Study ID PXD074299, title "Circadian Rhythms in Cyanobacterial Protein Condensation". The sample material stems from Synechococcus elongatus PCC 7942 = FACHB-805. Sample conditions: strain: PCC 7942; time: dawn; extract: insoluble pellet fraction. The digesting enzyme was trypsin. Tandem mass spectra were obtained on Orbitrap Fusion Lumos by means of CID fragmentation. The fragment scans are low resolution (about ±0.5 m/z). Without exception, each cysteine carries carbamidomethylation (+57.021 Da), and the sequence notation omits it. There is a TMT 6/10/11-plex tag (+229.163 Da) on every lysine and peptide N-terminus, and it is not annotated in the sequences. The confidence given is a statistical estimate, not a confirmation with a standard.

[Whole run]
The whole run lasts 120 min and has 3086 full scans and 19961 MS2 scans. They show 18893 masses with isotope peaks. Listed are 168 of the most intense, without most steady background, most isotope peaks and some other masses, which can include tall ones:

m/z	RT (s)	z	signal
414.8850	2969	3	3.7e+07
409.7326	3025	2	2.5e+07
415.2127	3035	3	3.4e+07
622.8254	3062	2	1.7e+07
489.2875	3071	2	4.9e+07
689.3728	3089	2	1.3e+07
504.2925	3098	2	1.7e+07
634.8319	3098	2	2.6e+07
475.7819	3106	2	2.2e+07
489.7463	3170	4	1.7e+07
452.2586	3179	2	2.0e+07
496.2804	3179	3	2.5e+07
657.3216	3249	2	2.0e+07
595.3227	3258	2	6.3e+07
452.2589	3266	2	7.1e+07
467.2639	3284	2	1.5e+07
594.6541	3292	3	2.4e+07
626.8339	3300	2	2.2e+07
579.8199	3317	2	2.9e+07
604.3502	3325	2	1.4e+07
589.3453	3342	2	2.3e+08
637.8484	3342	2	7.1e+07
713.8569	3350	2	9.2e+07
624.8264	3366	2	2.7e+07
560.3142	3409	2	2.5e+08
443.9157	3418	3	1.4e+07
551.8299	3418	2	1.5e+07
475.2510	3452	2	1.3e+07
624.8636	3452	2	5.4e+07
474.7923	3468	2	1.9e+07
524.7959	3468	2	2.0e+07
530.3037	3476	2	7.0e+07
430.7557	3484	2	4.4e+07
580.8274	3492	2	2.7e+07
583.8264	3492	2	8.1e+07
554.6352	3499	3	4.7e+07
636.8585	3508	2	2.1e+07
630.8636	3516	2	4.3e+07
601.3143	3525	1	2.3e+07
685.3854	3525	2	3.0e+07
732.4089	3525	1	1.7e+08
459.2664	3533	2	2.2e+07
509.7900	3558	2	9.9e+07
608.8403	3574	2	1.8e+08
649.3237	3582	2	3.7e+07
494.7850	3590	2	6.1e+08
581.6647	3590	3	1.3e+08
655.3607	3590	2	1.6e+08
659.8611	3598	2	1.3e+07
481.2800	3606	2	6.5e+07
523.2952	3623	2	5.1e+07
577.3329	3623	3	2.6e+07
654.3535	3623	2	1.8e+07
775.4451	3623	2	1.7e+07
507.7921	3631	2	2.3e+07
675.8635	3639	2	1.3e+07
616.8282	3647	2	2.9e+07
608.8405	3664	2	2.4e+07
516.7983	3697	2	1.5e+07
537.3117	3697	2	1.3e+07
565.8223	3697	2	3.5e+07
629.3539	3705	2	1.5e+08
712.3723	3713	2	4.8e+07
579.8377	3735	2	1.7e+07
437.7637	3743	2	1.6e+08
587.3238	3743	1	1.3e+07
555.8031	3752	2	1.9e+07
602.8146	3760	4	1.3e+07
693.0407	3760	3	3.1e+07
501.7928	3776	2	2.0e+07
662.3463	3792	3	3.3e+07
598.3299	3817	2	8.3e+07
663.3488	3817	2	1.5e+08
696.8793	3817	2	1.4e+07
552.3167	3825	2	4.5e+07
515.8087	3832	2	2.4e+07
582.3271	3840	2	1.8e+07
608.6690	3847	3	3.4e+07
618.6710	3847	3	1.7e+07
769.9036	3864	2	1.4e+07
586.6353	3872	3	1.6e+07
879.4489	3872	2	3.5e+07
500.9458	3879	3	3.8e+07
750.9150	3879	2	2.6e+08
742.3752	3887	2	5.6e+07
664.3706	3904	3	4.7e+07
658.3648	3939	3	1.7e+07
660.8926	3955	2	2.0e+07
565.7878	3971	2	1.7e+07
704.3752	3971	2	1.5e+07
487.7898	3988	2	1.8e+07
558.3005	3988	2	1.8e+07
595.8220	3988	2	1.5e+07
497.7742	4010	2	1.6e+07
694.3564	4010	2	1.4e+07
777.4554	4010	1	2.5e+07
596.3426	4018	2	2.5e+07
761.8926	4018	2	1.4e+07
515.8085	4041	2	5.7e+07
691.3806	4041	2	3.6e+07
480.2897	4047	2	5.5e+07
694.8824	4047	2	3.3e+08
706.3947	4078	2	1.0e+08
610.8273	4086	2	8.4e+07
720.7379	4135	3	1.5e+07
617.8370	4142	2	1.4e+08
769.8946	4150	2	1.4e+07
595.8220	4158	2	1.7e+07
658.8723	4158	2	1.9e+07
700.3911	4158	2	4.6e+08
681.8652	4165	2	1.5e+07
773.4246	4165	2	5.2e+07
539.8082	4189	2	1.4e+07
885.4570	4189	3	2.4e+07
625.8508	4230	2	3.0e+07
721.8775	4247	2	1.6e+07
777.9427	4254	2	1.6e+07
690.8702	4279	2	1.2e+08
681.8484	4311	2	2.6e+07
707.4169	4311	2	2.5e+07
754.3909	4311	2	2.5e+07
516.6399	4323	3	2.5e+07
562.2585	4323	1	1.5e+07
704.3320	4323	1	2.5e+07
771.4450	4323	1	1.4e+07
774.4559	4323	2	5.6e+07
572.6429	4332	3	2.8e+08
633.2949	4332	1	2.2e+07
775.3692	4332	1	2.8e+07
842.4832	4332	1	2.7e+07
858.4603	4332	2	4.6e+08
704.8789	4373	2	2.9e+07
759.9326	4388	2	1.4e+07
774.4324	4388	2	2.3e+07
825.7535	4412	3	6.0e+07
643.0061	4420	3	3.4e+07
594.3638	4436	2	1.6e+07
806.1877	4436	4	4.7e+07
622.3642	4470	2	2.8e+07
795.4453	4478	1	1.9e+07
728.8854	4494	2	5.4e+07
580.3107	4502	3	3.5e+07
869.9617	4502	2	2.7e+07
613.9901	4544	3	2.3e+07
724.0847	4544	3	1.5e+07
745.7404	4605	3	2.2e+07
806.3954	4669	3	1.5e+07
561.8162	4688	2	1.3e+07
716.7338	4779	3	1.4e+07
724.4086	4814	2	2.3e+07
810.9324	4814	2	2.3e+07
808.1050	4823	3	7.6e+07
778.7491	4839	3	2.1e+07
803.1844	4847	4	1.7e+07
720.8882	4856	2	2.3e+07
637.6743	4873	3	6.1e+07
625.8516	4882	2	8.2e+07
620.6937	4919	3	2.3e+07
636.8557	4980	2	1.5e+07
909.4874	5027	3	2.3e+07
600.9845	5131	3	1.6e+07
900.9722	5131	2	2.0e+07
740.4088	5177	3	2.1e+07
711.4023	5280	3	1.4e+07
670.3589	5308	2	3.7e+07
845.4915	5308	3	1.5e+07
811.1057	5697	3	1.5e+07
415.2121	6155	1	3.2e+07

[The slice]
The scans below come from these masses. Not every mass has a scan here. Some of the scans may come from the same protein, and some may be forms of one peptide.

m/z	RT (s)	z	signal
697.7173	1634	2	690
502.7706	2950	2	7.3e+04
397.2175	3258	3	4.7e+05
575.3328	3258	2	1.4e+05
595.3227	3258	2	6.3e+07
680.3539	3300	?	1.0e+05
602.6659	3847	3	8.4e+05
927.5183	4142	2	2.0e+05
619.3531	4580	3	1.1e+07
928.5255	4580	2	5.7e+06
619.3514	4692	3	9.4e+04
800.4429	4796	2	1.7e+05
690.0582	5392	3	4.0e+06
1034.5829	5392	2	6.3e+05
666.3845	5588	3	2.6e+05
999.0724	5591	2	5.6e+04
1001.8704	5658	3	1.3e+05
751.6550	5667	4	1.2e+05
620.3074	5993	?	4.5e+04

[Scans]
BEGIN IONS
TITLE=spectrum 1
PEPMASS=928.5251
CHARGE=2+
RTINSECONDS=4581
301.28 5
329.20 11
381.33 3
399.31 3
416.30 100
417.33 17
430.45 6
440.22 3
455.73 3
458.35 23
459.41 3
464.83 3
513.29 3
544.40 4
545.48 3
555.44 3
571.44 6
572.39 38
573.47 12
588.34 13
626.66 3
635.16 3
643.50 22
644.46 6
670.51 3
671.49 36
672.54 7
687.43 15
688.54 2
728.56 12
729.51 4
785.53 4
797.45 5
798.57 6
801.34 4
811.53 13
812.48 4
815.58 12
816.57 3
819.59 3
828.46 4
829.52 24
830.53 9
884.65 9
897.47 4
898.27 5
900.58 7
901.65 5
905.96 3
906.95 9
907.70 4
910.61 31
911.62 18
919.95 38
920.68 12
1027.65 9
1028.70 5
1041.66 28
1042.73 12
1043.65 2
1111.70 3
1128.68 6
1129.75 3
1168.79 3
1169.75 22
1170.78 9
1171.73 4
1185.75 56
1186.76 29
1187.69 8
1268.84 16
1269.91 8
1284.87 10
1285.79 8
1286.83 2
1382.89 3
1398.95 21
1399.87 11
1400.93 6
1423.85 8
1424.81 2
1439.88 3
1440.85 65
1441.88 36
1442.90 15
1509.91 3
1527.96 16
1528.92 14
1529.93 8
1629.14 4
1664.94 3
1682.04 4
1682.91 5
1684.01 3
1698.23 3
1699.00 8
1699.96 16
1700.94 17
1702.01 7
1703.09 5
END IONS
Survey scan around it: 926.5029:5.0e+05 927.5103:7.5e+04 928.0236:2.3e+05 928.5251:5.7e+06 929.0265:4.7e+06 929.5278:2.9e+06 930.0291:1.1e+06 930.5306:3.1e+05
Annotated peaks:
* 416.30 = y4
* 1440.85 = b12
* 1185.75 = y12
* 572.39 = b3
* 919.95 = parent-H2O 2+
* 671.49 = b4
* 1441.88 = b12 iso1
* 910.61 = b7-H2O
* 1186.76 = y12 iso1
* 1041.66 = b8
* 829.52 = b6
* 458.35 = b2
* 1169.75 = b9
* 643.50 = a4
* 1398.95 = y14
* 417.33 = y4 iso1
* 1527.96 = y15
* 1268.84 = b10
* 687.43 = y7
* 1528.92 = y15 iso1
* 811.53 = b6-H2O
* 588.34 = y6
* 573.47 = b3 iso1
* 815.58 = y8
* 1042.73 = b8 iso1
* 728.56 = b5
* 329.20 = b1
* 1399.87 = y14 iso1
* 1284.87 = y13
* 1170.78 = b9 iso1
* 830.53 = b6 iso1
* 1027.65 = y10
* 1285.79 = y13 iso1
* 1269.91 = b10 iso1
* 1423.85 = b12-NH3
* 900.58 = a7
* 672.54 = b4 iso1
* 1128.68 = y11
* 571.44 = y6-NH3
* 430.45 = a2
* 301.28 = a1
* 1028.70 = y10 iso1
* 797.45 = y8-H2O
* 544.40 = a3
* 1682.04 = b15
* 729.51 = b5 iso1
* 459.41 = b2 iso1
* 1168.79 = y12-NH3
* 1509.91 = y15-H2O
* 555.44 = b3-NH3
* 816.57 = y8 iso1
* 513.29 = y5-H2O
* 1111.70 = y11-NH3
* 1129.75 = y11 iso1
* 1664.94 = b15-NH3
* 464.83 = y9 2+
* 688.54 = y7 iso1
* 1424.81 = b12-NH3 iso1
Top candidate: VENVGTVLQVGDGIAR
Match probability: 0.99
Protein: ATP synthase subunit alpha (atpA, Q31RF1)

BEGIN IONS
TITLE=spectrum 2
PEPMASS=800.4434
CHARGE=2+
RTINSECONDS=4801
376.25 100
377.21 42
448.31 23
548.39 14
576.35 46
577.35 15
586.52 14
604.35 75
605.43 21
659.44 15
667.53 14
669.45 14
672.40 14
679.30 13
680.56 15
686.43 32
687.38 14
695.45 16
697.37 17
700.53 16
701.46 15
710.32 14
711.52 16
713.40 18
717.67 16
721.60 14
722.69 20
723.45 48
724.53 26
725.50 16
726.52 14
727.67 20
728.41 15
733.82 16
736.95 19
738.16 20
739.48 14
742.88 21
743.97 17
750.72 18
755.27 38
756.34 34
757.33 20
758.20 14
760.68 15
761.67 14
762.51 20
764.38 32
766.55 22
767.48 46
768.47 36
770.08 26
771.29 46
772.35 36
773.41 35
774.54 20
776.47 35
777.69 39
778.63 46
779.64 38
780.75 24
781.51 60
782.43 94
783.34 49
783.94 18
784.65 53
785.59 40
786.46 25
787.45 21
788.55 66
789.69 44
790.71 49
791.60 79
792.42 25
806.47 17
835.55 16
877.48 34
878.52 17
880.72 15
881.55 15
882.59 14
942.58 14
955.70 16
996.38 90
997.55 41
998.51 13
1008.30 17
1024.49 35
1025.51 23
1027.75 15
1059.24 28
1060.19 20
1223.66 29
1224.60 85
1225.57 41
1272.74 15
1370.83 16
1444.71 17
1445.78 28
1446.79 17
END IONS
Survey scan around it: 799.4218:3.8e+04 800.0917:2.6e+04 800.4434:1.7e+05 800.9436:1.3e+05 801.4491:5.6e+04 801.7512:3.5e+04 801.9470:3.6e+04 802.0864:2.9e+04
Annotated peaks:
* 376.25 = y1
* 996.38 = b7
* 1224.60 = b9
* 791.60 = parent-H2O 2+
* 604.35 = y3
* 723.45 = b4
* 576.35 = b3
* 1225.57 = b9 iso1
* 997.55 = b7 iso1
* 1024.49 = y7
* 877.48 = y6
* 1223.66 = y9
* 724.53 = b4 iso1
* 1025.51 = y7 iso1
* 448.31 = b2
* 605.43 = y3 iso1
* 806.47 = y5
* 878.52 = y6 iso1
* 695.45 = a4
* 577.35 = b3 iso1
* 881.55 = b6
* 548.39 = a3
Top candidate: FAQFASDLDK
Match probability: 0.99
Protein: ATP synthase subunit alpha (atpA, Q31RF1)

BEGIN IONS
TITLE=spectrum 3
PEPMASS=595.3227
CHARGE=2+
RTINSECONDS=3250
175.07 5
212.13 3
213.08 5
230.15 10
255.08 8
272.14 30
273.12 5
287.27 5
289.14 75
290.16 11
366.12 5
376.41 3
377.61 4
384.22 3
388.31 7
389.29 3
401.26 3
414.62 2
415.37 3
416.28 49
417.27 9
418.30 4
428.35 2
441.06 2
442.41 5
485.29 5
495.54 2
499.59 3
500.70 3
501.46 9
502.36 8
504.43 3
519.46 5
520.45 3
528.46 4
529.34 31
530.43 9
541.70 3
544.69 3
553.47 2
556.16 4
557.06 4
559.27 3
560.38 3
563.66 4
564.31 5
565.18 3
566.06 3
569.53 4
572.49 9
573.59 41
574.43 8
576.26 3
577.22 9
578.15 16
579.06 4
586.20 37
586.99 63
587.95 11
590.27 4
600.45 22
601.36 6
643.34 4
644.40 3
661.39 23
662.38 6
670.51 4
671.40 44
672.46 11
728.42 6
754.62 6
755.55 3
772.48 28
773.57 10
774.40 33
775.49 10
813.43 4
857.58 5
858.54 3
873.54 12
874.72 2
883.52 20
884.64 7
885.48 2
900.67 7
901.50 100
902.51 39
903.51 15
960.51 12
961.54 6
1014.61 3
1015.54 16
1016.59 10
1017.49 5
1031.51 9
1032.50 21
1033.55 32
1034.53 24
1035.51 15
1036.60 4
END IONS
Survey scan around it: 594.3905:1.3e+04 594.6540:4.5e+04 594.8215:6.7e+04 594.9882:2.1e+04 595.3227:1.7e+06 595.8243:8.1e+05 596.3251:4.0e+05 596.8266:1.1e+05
Annotated peaks:
* 901.50 = b7
* 289.14 = y2
* 416.28 = b2
* 671.40 = b5
* 902.51 = b7 iso1
* 586.20 = parent-H2O 2+
* 774.40 = y7
* 529.34 = b3
* 272.14 = y2-NH3
* 772.48 = b6
* 661.39 = y6
* 600.45 = b4
* 883.52 = b7-H2O
* 1015.54 = b8
* 903.51 = y8
* 873.54 = a7
* 672.46 = b5 iso1
* 775.49 = y7 iso1
* 773.57 = b6 iso1
* 1016.59 = b8 iso1
* 417.27 = b2 iso1
* 530.43 = b3 iso1
* 501.46 = a3
* 884.64 = b7-H2O iso1
* 601.36 = b4 iso1
* 662.38 = y6 iso1
* 175.07 = y1
* 287.27 = b1
* 590.27 = y5
Top candidate: GEIAATENR
Match probability: 0.99
Protein: ATP synthase subunit alpha (atpA, Q31RF1)

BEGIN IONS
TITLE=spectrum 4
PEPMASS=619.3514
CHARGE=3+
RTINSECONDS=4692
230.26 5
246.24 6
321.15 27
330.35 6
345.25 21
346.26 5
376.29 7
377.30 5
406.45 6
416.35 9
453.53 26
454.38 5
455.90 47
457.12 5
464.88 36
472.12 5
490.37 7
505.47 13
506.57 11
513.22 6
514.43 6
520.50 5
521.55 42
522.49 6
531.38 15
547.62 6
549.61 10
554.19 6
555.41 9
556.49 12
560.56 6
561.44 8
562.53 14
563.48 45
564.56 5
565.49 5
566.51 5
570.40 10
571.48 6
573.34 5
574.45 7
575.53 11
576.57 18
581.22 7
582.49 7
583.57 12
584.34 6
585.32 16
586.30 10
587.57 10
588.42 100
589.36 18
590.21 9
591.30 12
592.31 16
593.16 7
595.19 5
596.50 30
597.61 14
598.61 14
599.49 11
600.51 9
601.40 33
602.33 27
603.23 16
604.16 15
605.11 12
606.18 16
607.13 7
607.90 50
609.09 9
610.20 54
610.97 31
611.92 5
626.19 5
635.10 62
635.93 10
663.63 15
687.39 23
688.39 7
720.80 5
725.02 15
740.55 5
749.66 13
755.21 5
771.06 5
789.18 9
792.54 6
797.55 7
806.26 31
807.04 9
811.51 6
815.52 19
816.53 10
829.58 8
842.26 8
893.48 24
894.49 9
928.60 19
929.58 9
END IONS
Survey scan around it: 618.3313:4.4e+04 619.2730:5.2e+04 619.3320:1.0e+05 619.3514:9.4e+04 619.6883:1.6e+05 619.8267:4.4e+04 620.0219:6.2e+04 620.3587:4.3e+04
The same neutral mass as scan 1, at another charge, but 2 min later. Recurring here: that scan's b6, y4, y6, y7, y8 and y9 2+.
Annotated peaks:
* 588.42 = y6
* 635.10 = b10 2+
* 521.55 = b8 2+
* 464.88 = y9 2+
* 806.26 = b14 2+
* 687.39 = y7
* 815.52 = y8
* 928.60 = y9 or b7
* 589.36 = y6 iso1
* 576.57 = b9-H2O 2+
* 531.38 = y5
* 663.63 = b11 2+
* 749.66 = b13 2+
* 816.53 = y8 iso1
* 570.40 = y6-H2O
* 416.35 = y4
* 555.41 = b3-NH3
* 829.58 = b6
* 688.39 = y7 iso1
* 246.24 = y2
* 811.51 = b6-H2O
Top candidate: VENVGTVLQVGDGIAR
Match probability: 0.99
Protein: ATP synthase subunit alpha (atpA, Q31RF1)

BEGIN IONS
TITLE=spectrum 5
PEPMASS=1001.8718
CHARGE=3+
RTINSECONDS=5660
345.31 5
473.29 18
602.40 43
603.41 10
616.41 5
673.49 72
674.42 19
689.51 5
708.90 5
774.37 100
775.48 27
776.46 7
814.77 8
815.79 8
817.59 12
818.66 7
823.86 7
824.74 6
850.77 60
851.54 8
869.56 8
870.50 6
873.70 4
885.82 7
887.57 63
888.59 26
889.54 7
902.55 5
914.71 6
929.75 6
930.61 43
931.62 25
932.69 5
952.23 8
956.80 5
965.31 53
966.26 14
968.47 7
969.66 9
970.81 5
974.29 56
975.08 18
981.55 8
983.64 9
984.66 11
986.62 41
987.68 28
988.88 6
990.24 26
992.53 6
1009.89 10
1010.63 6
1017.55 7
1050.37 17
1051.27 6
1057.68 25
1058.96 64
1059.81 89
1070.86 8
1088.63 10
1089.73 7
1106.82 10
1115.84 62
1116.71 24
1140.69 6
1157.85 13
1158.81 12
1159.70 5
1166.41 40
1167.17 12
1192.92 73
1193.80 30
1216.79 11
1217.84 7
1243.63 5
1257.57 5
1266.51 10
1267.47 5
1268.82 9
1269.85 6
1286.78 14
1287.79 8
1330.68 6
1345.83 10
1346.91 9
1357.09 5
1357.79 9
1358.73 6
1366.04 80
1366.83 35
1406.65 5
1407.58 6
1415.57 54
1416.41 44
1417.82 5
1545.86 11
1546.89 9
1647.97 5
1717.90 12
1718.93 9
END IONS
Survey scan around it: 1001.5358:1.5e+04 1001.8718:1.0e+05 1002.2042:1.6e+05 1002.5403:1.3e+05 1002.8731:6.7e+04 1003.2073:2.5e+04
Annotated peaks:
* 774.37 = y7
* 1366.04 = b25 2+
* 1192.92 = b22-H2O 2+
* 673.49 = y6
* 1058.96 = b19 2+
* 887.57 = y8
* 1115.84 = b20 2+
* 850.77 = b15-H2O 2+
* 974.29 = b17 2+
* 1415.57 = b26 2+
* 965.31 = b17-H2O 2+
* 930.61 = b7
* 602.40 = y5
* 986.62 = y9
* 1166.41 = b21 2+
* 987.68 = y9 iso1
* 775.48 = y7 iso1
* 888.59 = y8 iso1
* 931.62 = b7 iso1
* 1057.68 = y10
* 674.42 = y6 iso1
* 473.29 = y4
* 1050.37 = b19-H2O 2+
* 1286.78 = y12
* 817.59 = b6
* 1717.90 = b15
* 1216.79 = b10
* 1545.86 = b13
* 603.41 = y5 iso1
* 1088.63 = b9
* 1345.83 = b11
* 1266.51 = b23 2+
* 1009.89 = b18 2+
* 1106.82 = b20-H2O 2+
* 1268.82 = y12-H2O
* 1546.89 = b13 iso1
* 1357.79 = y13
* 969.66 = y9-NH3
* 1346.91 = b11 iso1
* 1718.93 = b15 iso1
* 1287.79 = y12 iso1
* 869.56 = y8-H2O
* 1089.73 = b9 iso1
* 1017.55 = b8
* 1217.84 = b10 iso1
* 818.66 = b6 iso1
* 1140.69 = y11-H2O
* 1358.73 = y13 iso1
* 914.71 = b16-H2O 2+
* 1269.85 = y12-H2O iso1
* 345.31 = y3
* 689.51 = b4
* 970.81 = y9-NH3 iso1
Top candidate: LFQAGAISAQEAETAQTAVLTAEQAVR
Match probability: 0.99
Protein: Secretion protein HlyD (Synpcc7942_1870, Q31M19)

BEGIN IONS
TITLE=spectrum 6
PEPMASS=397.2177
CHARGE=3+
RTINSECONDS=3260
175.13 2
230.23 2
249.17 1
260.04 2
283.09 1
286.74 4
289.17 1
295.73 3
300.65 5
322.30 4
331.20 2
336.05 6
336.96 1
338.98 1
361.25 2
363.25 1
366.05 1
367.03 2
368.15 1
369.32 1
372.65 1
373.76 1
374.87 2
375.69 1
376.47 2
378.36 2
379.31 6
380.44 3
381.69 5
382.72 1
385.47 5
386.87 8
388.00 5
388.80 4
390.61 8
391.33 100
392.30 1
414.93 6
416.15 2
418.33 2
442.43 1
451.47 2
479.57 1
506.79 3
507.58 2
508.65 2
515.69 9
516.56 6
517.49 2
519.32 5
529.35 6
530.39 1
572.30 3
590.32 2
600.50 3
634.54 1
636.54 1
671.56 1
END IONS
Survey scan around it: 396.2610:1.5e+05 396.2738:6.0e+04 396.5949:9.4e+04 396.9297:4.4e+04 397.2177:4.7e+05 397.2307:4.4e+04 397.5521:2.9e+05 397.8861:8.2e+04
The same neutral mass as scan 3, at another charge and at about the same time. The peaks in common include scan 3's b3, b4, y1 and y5.
Annotated peaks:
* 391.33 = parent-H2O 3+
* 386.87 = b6 2+
* 529.35 = b3
* 519.32 = y4
* 295.73 = y5 2+
* 600.50 = b4
* 175.13 = y1
* 590.32 = y5
* 418.33 = y3
* 530.39 = b3 iso1
Top candidate: GEIAATENR
Match probability: 0.99
Protein: ATP synthase subunit alpha (atpA, Q31RF1)

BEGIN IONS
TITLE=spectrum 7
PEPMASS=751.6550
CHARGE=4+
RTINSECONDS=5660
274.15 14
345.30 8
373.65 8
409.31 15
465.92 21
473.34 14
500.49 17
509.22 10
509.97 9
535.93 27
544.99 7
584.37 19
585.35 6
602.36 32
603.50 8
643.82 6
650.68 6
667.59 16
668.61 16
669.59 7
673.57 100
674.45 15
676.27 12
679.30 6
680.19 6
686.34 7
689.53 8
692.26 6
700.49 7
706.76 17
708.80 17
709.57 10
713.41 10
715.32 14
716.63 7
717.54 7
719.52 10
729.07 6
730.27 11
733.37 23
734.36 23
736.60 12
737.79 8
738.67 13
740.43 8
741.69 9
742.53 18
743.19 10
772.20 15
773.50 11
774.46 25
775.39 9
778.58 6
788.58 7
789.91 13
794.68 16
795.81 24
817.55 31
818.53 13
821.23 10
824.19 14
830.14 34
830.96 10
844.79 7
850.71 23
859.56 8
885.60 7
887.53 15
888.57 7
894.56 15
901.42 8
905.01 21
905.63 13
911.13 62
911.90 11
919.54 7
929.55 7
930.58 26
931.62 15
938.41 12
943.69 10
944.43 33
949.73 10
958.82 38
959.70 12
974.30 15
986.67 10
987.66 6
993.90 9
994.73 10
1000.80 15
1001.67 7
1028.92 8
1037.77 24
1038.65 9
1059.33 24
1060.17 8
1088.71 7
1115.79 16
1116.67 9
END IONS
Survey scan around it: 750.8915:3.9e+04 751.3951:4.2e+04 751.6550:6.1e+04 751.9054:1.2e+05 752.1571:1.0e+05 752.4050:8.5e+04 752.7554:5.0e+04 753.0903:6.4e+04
The same neutral mass as scan 5, in a different charge state and at about the same time. The peaks in common include that scan's b19 2+, b20 2+, y3, y4, y5, y7, y8 and y9.
Annotated peaks:
* 673.57 = y6 or b11 2+
* 958.82 = y18 2+
* 830.14 = y16 2+
* 602.36 = y5
* 817.55 = b6
* 930.58 = b7
* 774.46 = y7
* 1059.33 = b19 2+
* 1037.77 = y20 2+
* 584.37 = y5-H2O
* 1115.79 = b20 2+
* 794.68 = y15 2+
* 931.62 = b7 iso1
* 887.53 = y8
* 894.56 = y17 2+
* 974.30 = b17 2+
* 473.34 = y4
* 274.15 = y2
* 824.19 = b14 2+
* 818.53 = b6 iso1
* 773.50 = b13 2+
* 986.67 = y9
* 775.39 = y7 iso1
* 689.53 = b4
* 603.50 = y5 iso1
* 859.56 = b15 2+
* 345.30 = y3
* 888.57 = y8 iso1
* 1088.71 = b9
* 987.66 = y9 iso1
Top candidate: LFQAGAISAQEAETAQTAVLTAEQAVR
Match probability: 0.99
Protein: Secretion protein HlyD (Synpcc7942_1870, Q31M19)

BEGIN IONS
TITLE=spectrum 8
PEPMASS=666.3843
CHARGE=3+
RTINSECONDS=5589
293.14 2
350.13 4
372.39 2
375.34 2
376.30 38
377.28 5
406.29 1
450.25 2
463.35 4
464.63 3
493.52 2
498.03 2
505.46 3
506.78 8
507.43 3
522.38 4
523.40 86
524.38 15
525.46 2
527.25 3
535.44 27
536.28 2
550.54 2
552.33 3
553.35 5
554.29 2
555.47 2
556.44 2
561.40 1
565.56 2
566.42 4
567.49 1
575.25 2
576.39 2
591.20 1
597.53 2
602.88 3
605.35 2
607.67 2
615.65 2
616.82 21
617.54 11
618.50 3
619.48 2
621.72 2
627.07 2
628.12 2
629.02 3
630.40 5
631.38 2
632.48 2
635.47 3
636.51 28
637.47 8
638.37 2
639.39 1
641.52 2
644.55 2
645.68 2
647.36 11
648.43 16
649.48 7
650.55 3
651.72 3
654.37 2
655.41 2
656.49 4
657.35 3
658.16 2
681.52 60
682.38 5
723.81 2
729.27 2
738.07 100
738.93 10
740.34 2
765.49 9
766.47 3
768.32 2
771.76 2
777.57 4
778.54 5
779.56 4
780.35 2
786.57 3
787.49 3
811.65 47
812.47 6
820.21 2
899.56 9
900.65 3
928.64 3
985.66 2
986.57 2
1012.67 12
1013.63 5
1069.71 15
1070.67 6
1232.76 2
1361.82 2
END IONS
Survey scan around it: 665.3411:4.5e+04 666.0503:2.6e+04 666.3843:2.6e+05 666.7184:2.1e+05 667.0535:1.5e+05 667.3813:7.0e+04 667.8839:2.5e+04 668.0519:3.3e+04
Annotated peaks:
* 738.07 = b11 2+
* 523.40 = y2
* 681.52 = b10 2+
* 811.65 = b12 2+
* 376.30 = y1
* 636.51 = y3
* 535.44 = b8 2+
* 616.82 = b9 2+
* 1069.71 = b8
* 1012.67 = b7
* 765.49 = y4
* 899.56 = b6
* 637.47 = y3 iso1
* 1070.67 = b8 iso1
* 1013.63 = b7 iso1
* 377.28 = y1 iso1
* 900.65 = b6 iso1
* 766.47 = y4 iso1
* 505.46 = y2-H2O
* 786.57 = b5
* 928.64 = y5
* 1232.76 = b9
* 985.66 = y6
* 1361.82 = b10
* 493.52 = y6 2+
Top candidate: IQADELLGYEIFK
Match probability: 0.99
Protein: Uncharacterized FAD-dependent dehydrogenase (Synpcc7942_1262, Q31NS7)

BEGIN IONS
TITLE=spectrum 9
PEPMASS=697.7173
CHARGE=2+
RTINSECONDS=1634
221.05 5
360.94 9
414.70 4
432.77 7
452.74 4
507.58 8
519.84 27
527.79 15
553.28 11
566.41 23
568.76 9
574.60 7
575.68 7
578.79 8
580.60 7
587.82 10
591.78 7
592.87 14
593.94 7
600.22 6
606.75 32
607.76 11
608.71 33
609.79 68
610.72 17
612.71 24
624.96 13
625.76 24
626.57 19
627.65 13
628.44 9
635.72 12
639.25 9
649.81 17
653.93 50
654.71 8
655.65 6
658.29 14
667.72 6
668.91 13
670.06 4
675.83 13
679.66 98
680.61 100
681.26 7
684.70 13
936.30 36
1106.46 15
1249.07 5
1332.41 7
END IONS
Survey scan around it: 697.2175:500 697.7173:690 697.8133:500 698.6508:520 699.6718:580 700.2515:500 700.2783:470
Annotated peaks: nothing assigned
Top candidate: not identified

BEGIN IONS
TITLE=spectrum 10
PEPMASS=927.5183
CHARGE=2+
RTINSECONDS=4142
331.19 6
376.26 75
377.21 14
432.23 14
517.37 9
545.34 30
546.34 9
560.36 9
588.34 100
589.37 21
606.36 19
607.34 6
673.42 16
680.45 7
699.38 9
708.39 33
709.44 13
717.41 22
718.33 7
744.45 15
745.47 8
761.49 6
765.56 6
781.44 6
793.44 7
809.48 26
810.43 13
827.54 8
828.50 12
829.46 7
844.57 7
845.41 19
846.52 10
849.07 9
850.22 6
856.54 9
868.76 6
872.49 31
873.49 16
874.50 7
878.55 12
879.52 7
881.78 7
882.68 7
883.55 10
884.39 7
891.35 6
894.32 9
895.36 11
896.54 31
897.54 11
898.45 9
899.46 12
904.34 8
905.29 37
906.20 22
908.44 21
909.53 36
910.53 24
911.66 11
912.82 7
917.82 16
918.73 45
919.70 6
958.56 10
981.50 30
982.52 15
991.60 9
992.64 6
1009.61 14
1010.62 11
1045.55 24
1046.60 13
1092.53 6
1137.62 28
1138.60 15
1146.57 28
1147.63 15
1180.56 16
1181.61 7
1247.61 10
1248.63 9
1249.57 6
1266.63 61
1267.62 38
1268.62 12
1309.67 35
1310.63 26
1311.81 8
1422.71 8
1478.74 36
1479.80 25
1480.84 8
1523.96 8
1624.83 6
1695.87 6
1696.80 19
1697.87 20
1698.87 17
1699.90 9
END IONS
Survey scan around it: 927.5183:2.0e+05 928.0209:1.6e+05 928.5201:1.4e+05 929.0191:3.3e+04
Annotated peaks:
* 588.34 = y3
* 376.26 = y1
* 1266.63 = b9
* 918.73 = parent-H2O 2+
* 1267.62 = b9 iso1
* 1478.74 = b11
* 1309.67 = y9
* 708.39 = b4
* 896.54 = b6
* 545.34 = b3
* 1137.62 = b8
* 1146.57 = y8
* 1310.63 = y9 iso1
* 809.48 = b5
* 1479.80 = b11 iso1
* 1045.55 = y7
* 717.41 = y4
* 589.37 = y3 iso1
* 845.41 = y5
* 1138.60 = b8 iso1
* 1147.63 = y8 iso1
* 377.21 = y1 iso1
* 1009.61 = b7
* 432.23 = b2
* 709.44 = b4 iso1
* 1046.60 = y7 iso1
* 810.43 = b5 iso1
* 878.55 = b6-H2O
* 828.50 = y5-NH3
* 897.54 = b6 iso1
* 1010.62 = b7 iso1
* 958.56 = y6
* 846.52 = y5 iso1
* 517.37 = a3
* 546.34 = b3 iso1
* 699.38 = y4-H2O
* 991.60 = b7-H2O
* 1422.71 = y10
* 827.54 = y5-H2O
* 879.52 = b6-H2O iso1
* 829.46 = y5-NH3 iso1
* 718.33 = y4 iso1
* 680.45 = a4
* 781.44 = a5
* 331.19 = b1
* 992.64 = b7-H2O iso1
Top candidate: TTIYTSLQEPDK
Match probability: 0.99
Protein: Antitoxin SocA-like Panacea domain-containing protein (Synpcc7942_0762, Q31Q75)

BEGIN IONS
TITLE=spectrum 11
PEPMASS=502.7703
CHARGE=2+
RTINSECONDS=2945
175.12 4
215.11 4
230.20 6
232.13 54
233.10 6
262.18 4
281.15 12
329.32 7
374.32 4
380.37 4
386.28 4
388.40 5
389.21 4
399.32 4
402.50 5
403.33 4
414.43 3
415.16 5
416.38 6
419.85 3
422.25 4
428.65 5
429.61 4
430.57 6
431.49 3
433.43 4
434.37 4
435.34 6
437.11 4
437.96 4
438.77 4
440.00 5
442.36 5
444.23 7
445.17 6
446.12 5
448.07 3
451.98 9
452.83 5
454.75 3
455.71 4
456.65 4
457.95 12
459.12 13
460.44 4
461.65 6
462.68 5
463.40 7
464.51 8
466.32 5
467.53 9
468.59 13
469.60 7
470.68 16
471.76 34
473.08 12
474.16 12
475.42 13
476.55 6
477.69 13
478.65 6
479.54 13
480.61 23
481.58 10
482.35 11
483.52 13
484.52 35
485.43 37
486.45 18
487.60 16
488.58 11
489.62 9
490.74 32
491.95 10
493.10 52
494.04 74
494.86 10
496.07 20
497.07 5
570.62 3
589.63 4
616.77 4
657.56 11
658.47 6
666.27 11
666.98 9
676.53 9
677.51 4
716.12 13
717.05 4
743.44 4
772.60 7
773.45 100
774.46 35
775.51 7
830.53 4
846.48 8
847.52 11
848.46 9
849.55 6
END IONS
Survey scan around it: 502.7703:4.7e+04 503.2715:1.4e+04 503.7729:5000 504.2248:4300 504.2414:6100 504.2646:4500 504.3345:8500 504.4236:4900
Annotated peaks:
* 773.45 = b5
* 494.04 = parent-H2O 2+
* 232.13 = y2
* 774.46 = b5 iso1
* 475.42 = y4
* 676.53 = y6
* 416.38 = b2
* 388.40 = a2
* 175.12 = y1
* 830.53 = b6
* 677.51 = y6 iso1
Top candidate: VSNQDGR
Match probability: 0.98
Protein: DUF1400 domain-containing protein (Synpcc7942_2609, Q31JY0)

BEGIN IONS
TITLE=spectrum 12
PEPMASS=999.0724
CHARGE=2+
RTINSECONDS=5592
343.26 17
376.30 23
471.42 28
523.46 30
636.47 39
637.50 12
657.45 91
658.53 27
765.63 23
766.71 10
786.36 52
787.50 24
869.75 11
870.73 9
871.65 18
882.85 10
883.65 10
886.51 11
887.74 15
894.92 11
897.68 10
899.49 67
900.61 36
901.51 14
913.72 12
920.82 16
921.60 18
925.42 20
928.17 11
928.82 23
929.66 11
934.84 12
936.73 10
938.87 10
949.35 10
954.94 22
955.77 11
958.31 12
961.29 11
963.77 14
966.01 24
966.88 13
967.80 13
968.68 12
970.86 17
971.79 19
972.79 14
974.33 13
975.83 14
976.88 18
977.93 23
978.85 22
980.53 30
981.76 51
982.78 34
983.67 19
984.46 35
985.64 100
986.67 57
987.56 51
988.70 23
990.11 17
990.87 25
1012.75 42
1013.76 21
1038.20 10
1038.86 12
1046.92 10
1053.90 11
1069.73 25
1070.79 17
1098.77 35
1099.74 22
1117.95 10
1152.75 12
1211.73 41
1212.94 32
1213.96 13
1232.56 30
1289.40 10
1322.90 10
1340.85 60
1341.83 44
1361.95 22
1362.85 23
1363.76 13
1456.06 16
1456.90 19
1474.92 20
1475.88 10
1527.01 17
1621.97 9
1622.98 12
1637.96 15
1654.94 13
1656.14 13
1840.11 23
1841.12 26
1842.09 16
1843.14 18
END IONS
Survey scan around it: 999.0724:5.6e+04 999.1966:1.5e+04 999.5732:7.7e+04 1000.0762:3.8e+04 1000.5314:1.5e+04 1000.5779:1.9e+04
The same neutral mass as scan 8, in a different charge state and at about the same time. The peaks in common include scan 8's b6, b7, b8, y1, y2, y3, y4 and y6.
Annotated peaks:
* 985.64 = y6
* 657.45 = b4
* 899.49 = b6
* 1340.85 = y9
* 986.67 = y6 iso1
* 786.36 = b5
* 1341.83 = y9 iso1
* 1012.75 = b7
* 1211.73 = y8
* 636.47 = y3
* 900.61 = b6 iso1
* 1098.77 = y7
* 523.46 = y2
* 471.42 = b2
* 658.53 = b4 iso1
* 1069.73 = b8
* 787.50 = b5 iso1
* 765.63 = y4
* 376.30 = y1
* 1099.74 = y7 iso1
* 1013.76 = b7 iso1
* 1474.92 = b11
* 1456.90 = b11-H2O
* 1070.79 = b8 iso1
* 1527.01 = y11
* 343.26 = b1
* 990.11 = parent-H2O 2+
* 1637.96 = y12-NH3
* 1656.14 = y12 iso1
* 1654.94 = y12
* 637.50 = y3 iso1
* 766.71 = y4 iso1
* 1475.88 = b11 iso1
* 1621.97 = b12
Top candidate: IQADELLGYEIFK
Match probability: 0.99
Protein: Uncharacterized FAD-dependent dehydrogenase (Synpcc7942_1262, Q31NS7)

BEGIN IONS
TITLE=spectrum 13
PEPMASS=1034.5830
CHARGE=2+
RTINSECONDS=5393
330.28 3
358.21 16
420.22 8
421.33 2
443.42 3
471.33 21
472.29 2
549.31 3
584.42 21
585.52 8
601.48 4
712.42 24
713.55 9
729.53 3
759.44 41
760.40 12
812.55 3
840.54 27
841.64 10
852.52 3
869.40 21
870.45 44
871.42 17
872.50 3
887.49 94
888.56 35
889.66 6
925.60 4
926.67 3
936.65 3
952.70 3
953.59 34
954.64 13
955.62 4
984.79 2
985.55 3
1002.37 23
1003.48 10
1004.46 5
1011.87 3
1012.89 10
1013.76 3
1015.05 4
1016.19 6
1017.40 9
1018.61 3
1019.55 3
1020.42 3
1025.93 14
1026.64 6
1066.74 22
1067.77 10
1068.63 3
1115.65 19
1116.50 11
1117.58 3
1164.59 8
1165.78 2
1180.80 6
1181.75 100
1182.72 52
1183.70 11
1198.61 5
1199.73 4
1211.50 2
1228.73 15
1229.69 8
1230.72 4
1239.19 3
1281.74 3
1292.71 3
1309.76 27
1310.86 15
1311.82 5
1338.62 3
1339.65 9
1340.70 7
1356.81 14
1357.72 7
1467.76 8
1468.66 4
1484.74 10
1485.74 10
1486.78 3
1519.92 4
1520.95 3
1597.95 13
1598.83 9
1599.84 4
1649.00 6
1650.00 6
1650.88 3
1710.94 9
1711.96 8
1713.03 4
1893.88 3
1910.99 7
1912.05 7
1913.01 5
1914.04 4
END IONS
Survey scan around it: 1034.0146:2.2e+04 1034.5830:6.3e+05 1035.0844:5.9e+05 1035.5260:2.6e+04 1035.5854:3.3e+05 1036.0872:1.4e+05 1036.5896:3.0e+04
Annotated peaks:
* 1181.75 = b8
* 887.49 = y8
* 1182.72 = b8 iso1
* 870.45 = y8-NH3
* 759.44 = y7
* 888.56 = y8 iso1
* 953.59 = b6
* 1309.76 = b9
* 840.54 = b5
* 712.42 = b4
* 1002.37 = y9
* 1066.74 = b7
* 471.33 = b2
* 869.40 = y8-H2O
* 584.42 = b3
* 1115.65 = y10
* 871.42 = y8-NH3 iso1
* 358.21 = b1
* 1310.86 = b9 iso1
* 1228.73 = y11
* 1025.93 = parent-H2O 2+
* 1356.81 = y12
* 1597.95 = y14
* 954.64 = b6 iso1
* 760.40 = y7 iso1
* 1116.50 = y10 iso1
* 1003.48 = y9 iso1
* 1484.74 = y13
* 1067.77 = b7 iso1
* 841.64 = b5 iso1
* 1485.74 = y13 iso1
* 1710.94 = y15
* 1339.65 = y12-NH3
* 1598.83 = y14 iso1
* 713.55 = b4 iso1
* 1711.96 = y15 iso1
* 420.22 = y4
* 1467.76 = y13-NH3
* 1229.69 = y11 iso1
* 585.52 = b3 iso1
* 1357.72 = y12 iso1
* 1340.70 = y12-NH3 iso1
* 1649.00 = b12
* 1650.00 = b12 iso1
* 1519.92 = b11
* 1468.66 = y13-NH3 iso1
* 925.60 = a6
* 330.28 = a1
* 1292.71 = b9-NH3
* 549.31 = y5
* 1520.95 = b11 iso1
* 443.42 = a2
* 985.55 = y9-NH3
* 812.55 = a5
* 936.65 = b6-NH3
* 472.29 = b2 iso1
* 421.33 = y4 iso1
Top candidate: QLLQQLLDQPLETSGR
Match probability: 0.99
Protein: Signal recognition particle receptor FtsY (ftsY, Q31KB7)

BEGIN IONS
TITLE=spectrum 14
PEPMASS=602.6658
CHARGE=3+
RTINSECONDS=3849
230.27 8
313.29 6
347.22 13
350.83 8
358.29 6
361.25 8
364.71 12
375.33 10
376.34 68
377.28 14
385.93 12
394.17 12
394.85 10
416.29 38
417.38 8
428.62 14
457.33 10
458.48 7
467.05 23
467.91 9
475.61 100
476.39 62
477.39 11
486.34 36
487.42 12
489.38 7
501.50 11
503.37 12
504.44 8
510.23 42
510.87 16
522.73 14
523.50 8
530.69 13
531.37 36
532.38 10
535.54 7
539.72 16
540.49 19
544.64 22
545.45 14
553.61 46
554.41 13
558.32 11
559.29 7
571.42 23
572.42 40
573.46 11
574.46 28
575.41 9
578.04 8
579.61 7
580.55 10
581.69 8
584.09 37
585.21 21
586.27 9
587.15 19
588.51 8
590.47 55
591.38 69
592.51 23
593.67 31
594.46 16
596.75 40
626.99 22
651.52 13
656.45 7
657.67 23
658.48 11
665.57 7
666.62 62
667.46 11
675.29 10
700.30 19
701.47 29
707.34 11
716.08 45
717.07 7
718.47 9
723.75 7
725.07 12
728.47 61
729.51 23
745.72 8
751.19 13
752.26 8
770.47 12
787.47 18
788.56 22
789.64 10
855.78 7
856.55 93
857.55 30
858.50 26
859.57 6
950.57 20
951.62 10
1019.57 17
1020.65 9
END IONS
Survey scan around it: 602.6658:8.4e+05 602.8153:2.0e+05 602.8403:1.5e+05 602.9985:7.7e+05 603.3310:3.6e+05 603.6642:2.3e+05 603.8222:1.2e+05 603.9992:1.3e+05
Annotated peaks: nothing assigned
Top candidate: unidentified

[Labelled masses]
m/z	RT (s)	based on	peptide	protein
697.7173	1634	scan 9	unassigned	-
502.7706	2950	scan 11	VSNQDGR	DUF1400 domain-containing protein (Q31JY0)
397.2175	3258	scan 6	GEIAATENR	atpA
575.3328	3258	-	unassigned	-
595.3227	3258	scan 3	GEIAATENR	atpA
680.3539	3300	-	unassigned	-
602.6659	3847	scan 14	unassigned	-
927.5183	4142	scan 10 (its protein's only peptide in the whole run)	TTIYTSLQEPDK	Antitoxin SocA-like Panacea domain-containing protein (Q31Q75) (rests on one peptide)
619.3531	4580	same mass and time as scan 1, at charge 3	VENVGTVLQVGDGIAR	atpA
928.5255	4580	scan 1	VENVGTVLQVGDGIAR	atpA
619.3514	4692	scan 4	VENVGTVLQVGDGIAR	atpA
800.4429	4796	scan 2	FAQFASDLDK	atpA
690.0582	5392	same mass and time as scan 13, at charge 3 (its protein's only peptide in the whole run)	QLLQQLLDQPLETSGR	ftsY (rests on one peptide)
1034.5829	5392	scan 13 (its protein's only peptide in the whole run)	QLLQQLLDQPLETSGR	ftsY (rests on one peptide)
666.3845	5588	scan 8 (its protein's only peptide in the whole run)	IQADELLGYEIFK	Uncharacterized FAD-dependent dehydrogenase (Q31NS7) (rests on one peptide)
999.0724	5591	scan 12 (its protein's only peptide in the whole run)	IQADELLGYEIFK	Uncharacterized FAD-dependent dehydrogenase (Q31NS7) (rests on one peptide)
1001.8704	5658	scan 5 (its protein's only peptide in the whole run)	LFQAGAISAQEAETAQTAVLTAEQAVR	Secretion protein HlyD (Q31M19) (rests on one peptide)
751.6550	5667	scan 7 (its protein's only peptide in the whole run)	LFQAGAISAQEAETAQTAVLTAEQAVR	Secretion protein HlyD (Q31M19) (rests on one peptide)
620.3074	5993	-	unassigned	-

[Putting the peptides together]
- Scans 1, 2, 3, 4 and 6: 3 peptides of ATP synthase subunit alpha (atpA, Q31RF1). These scans cover residues 26-41, 120-128 and 396-405 of its 505 residues.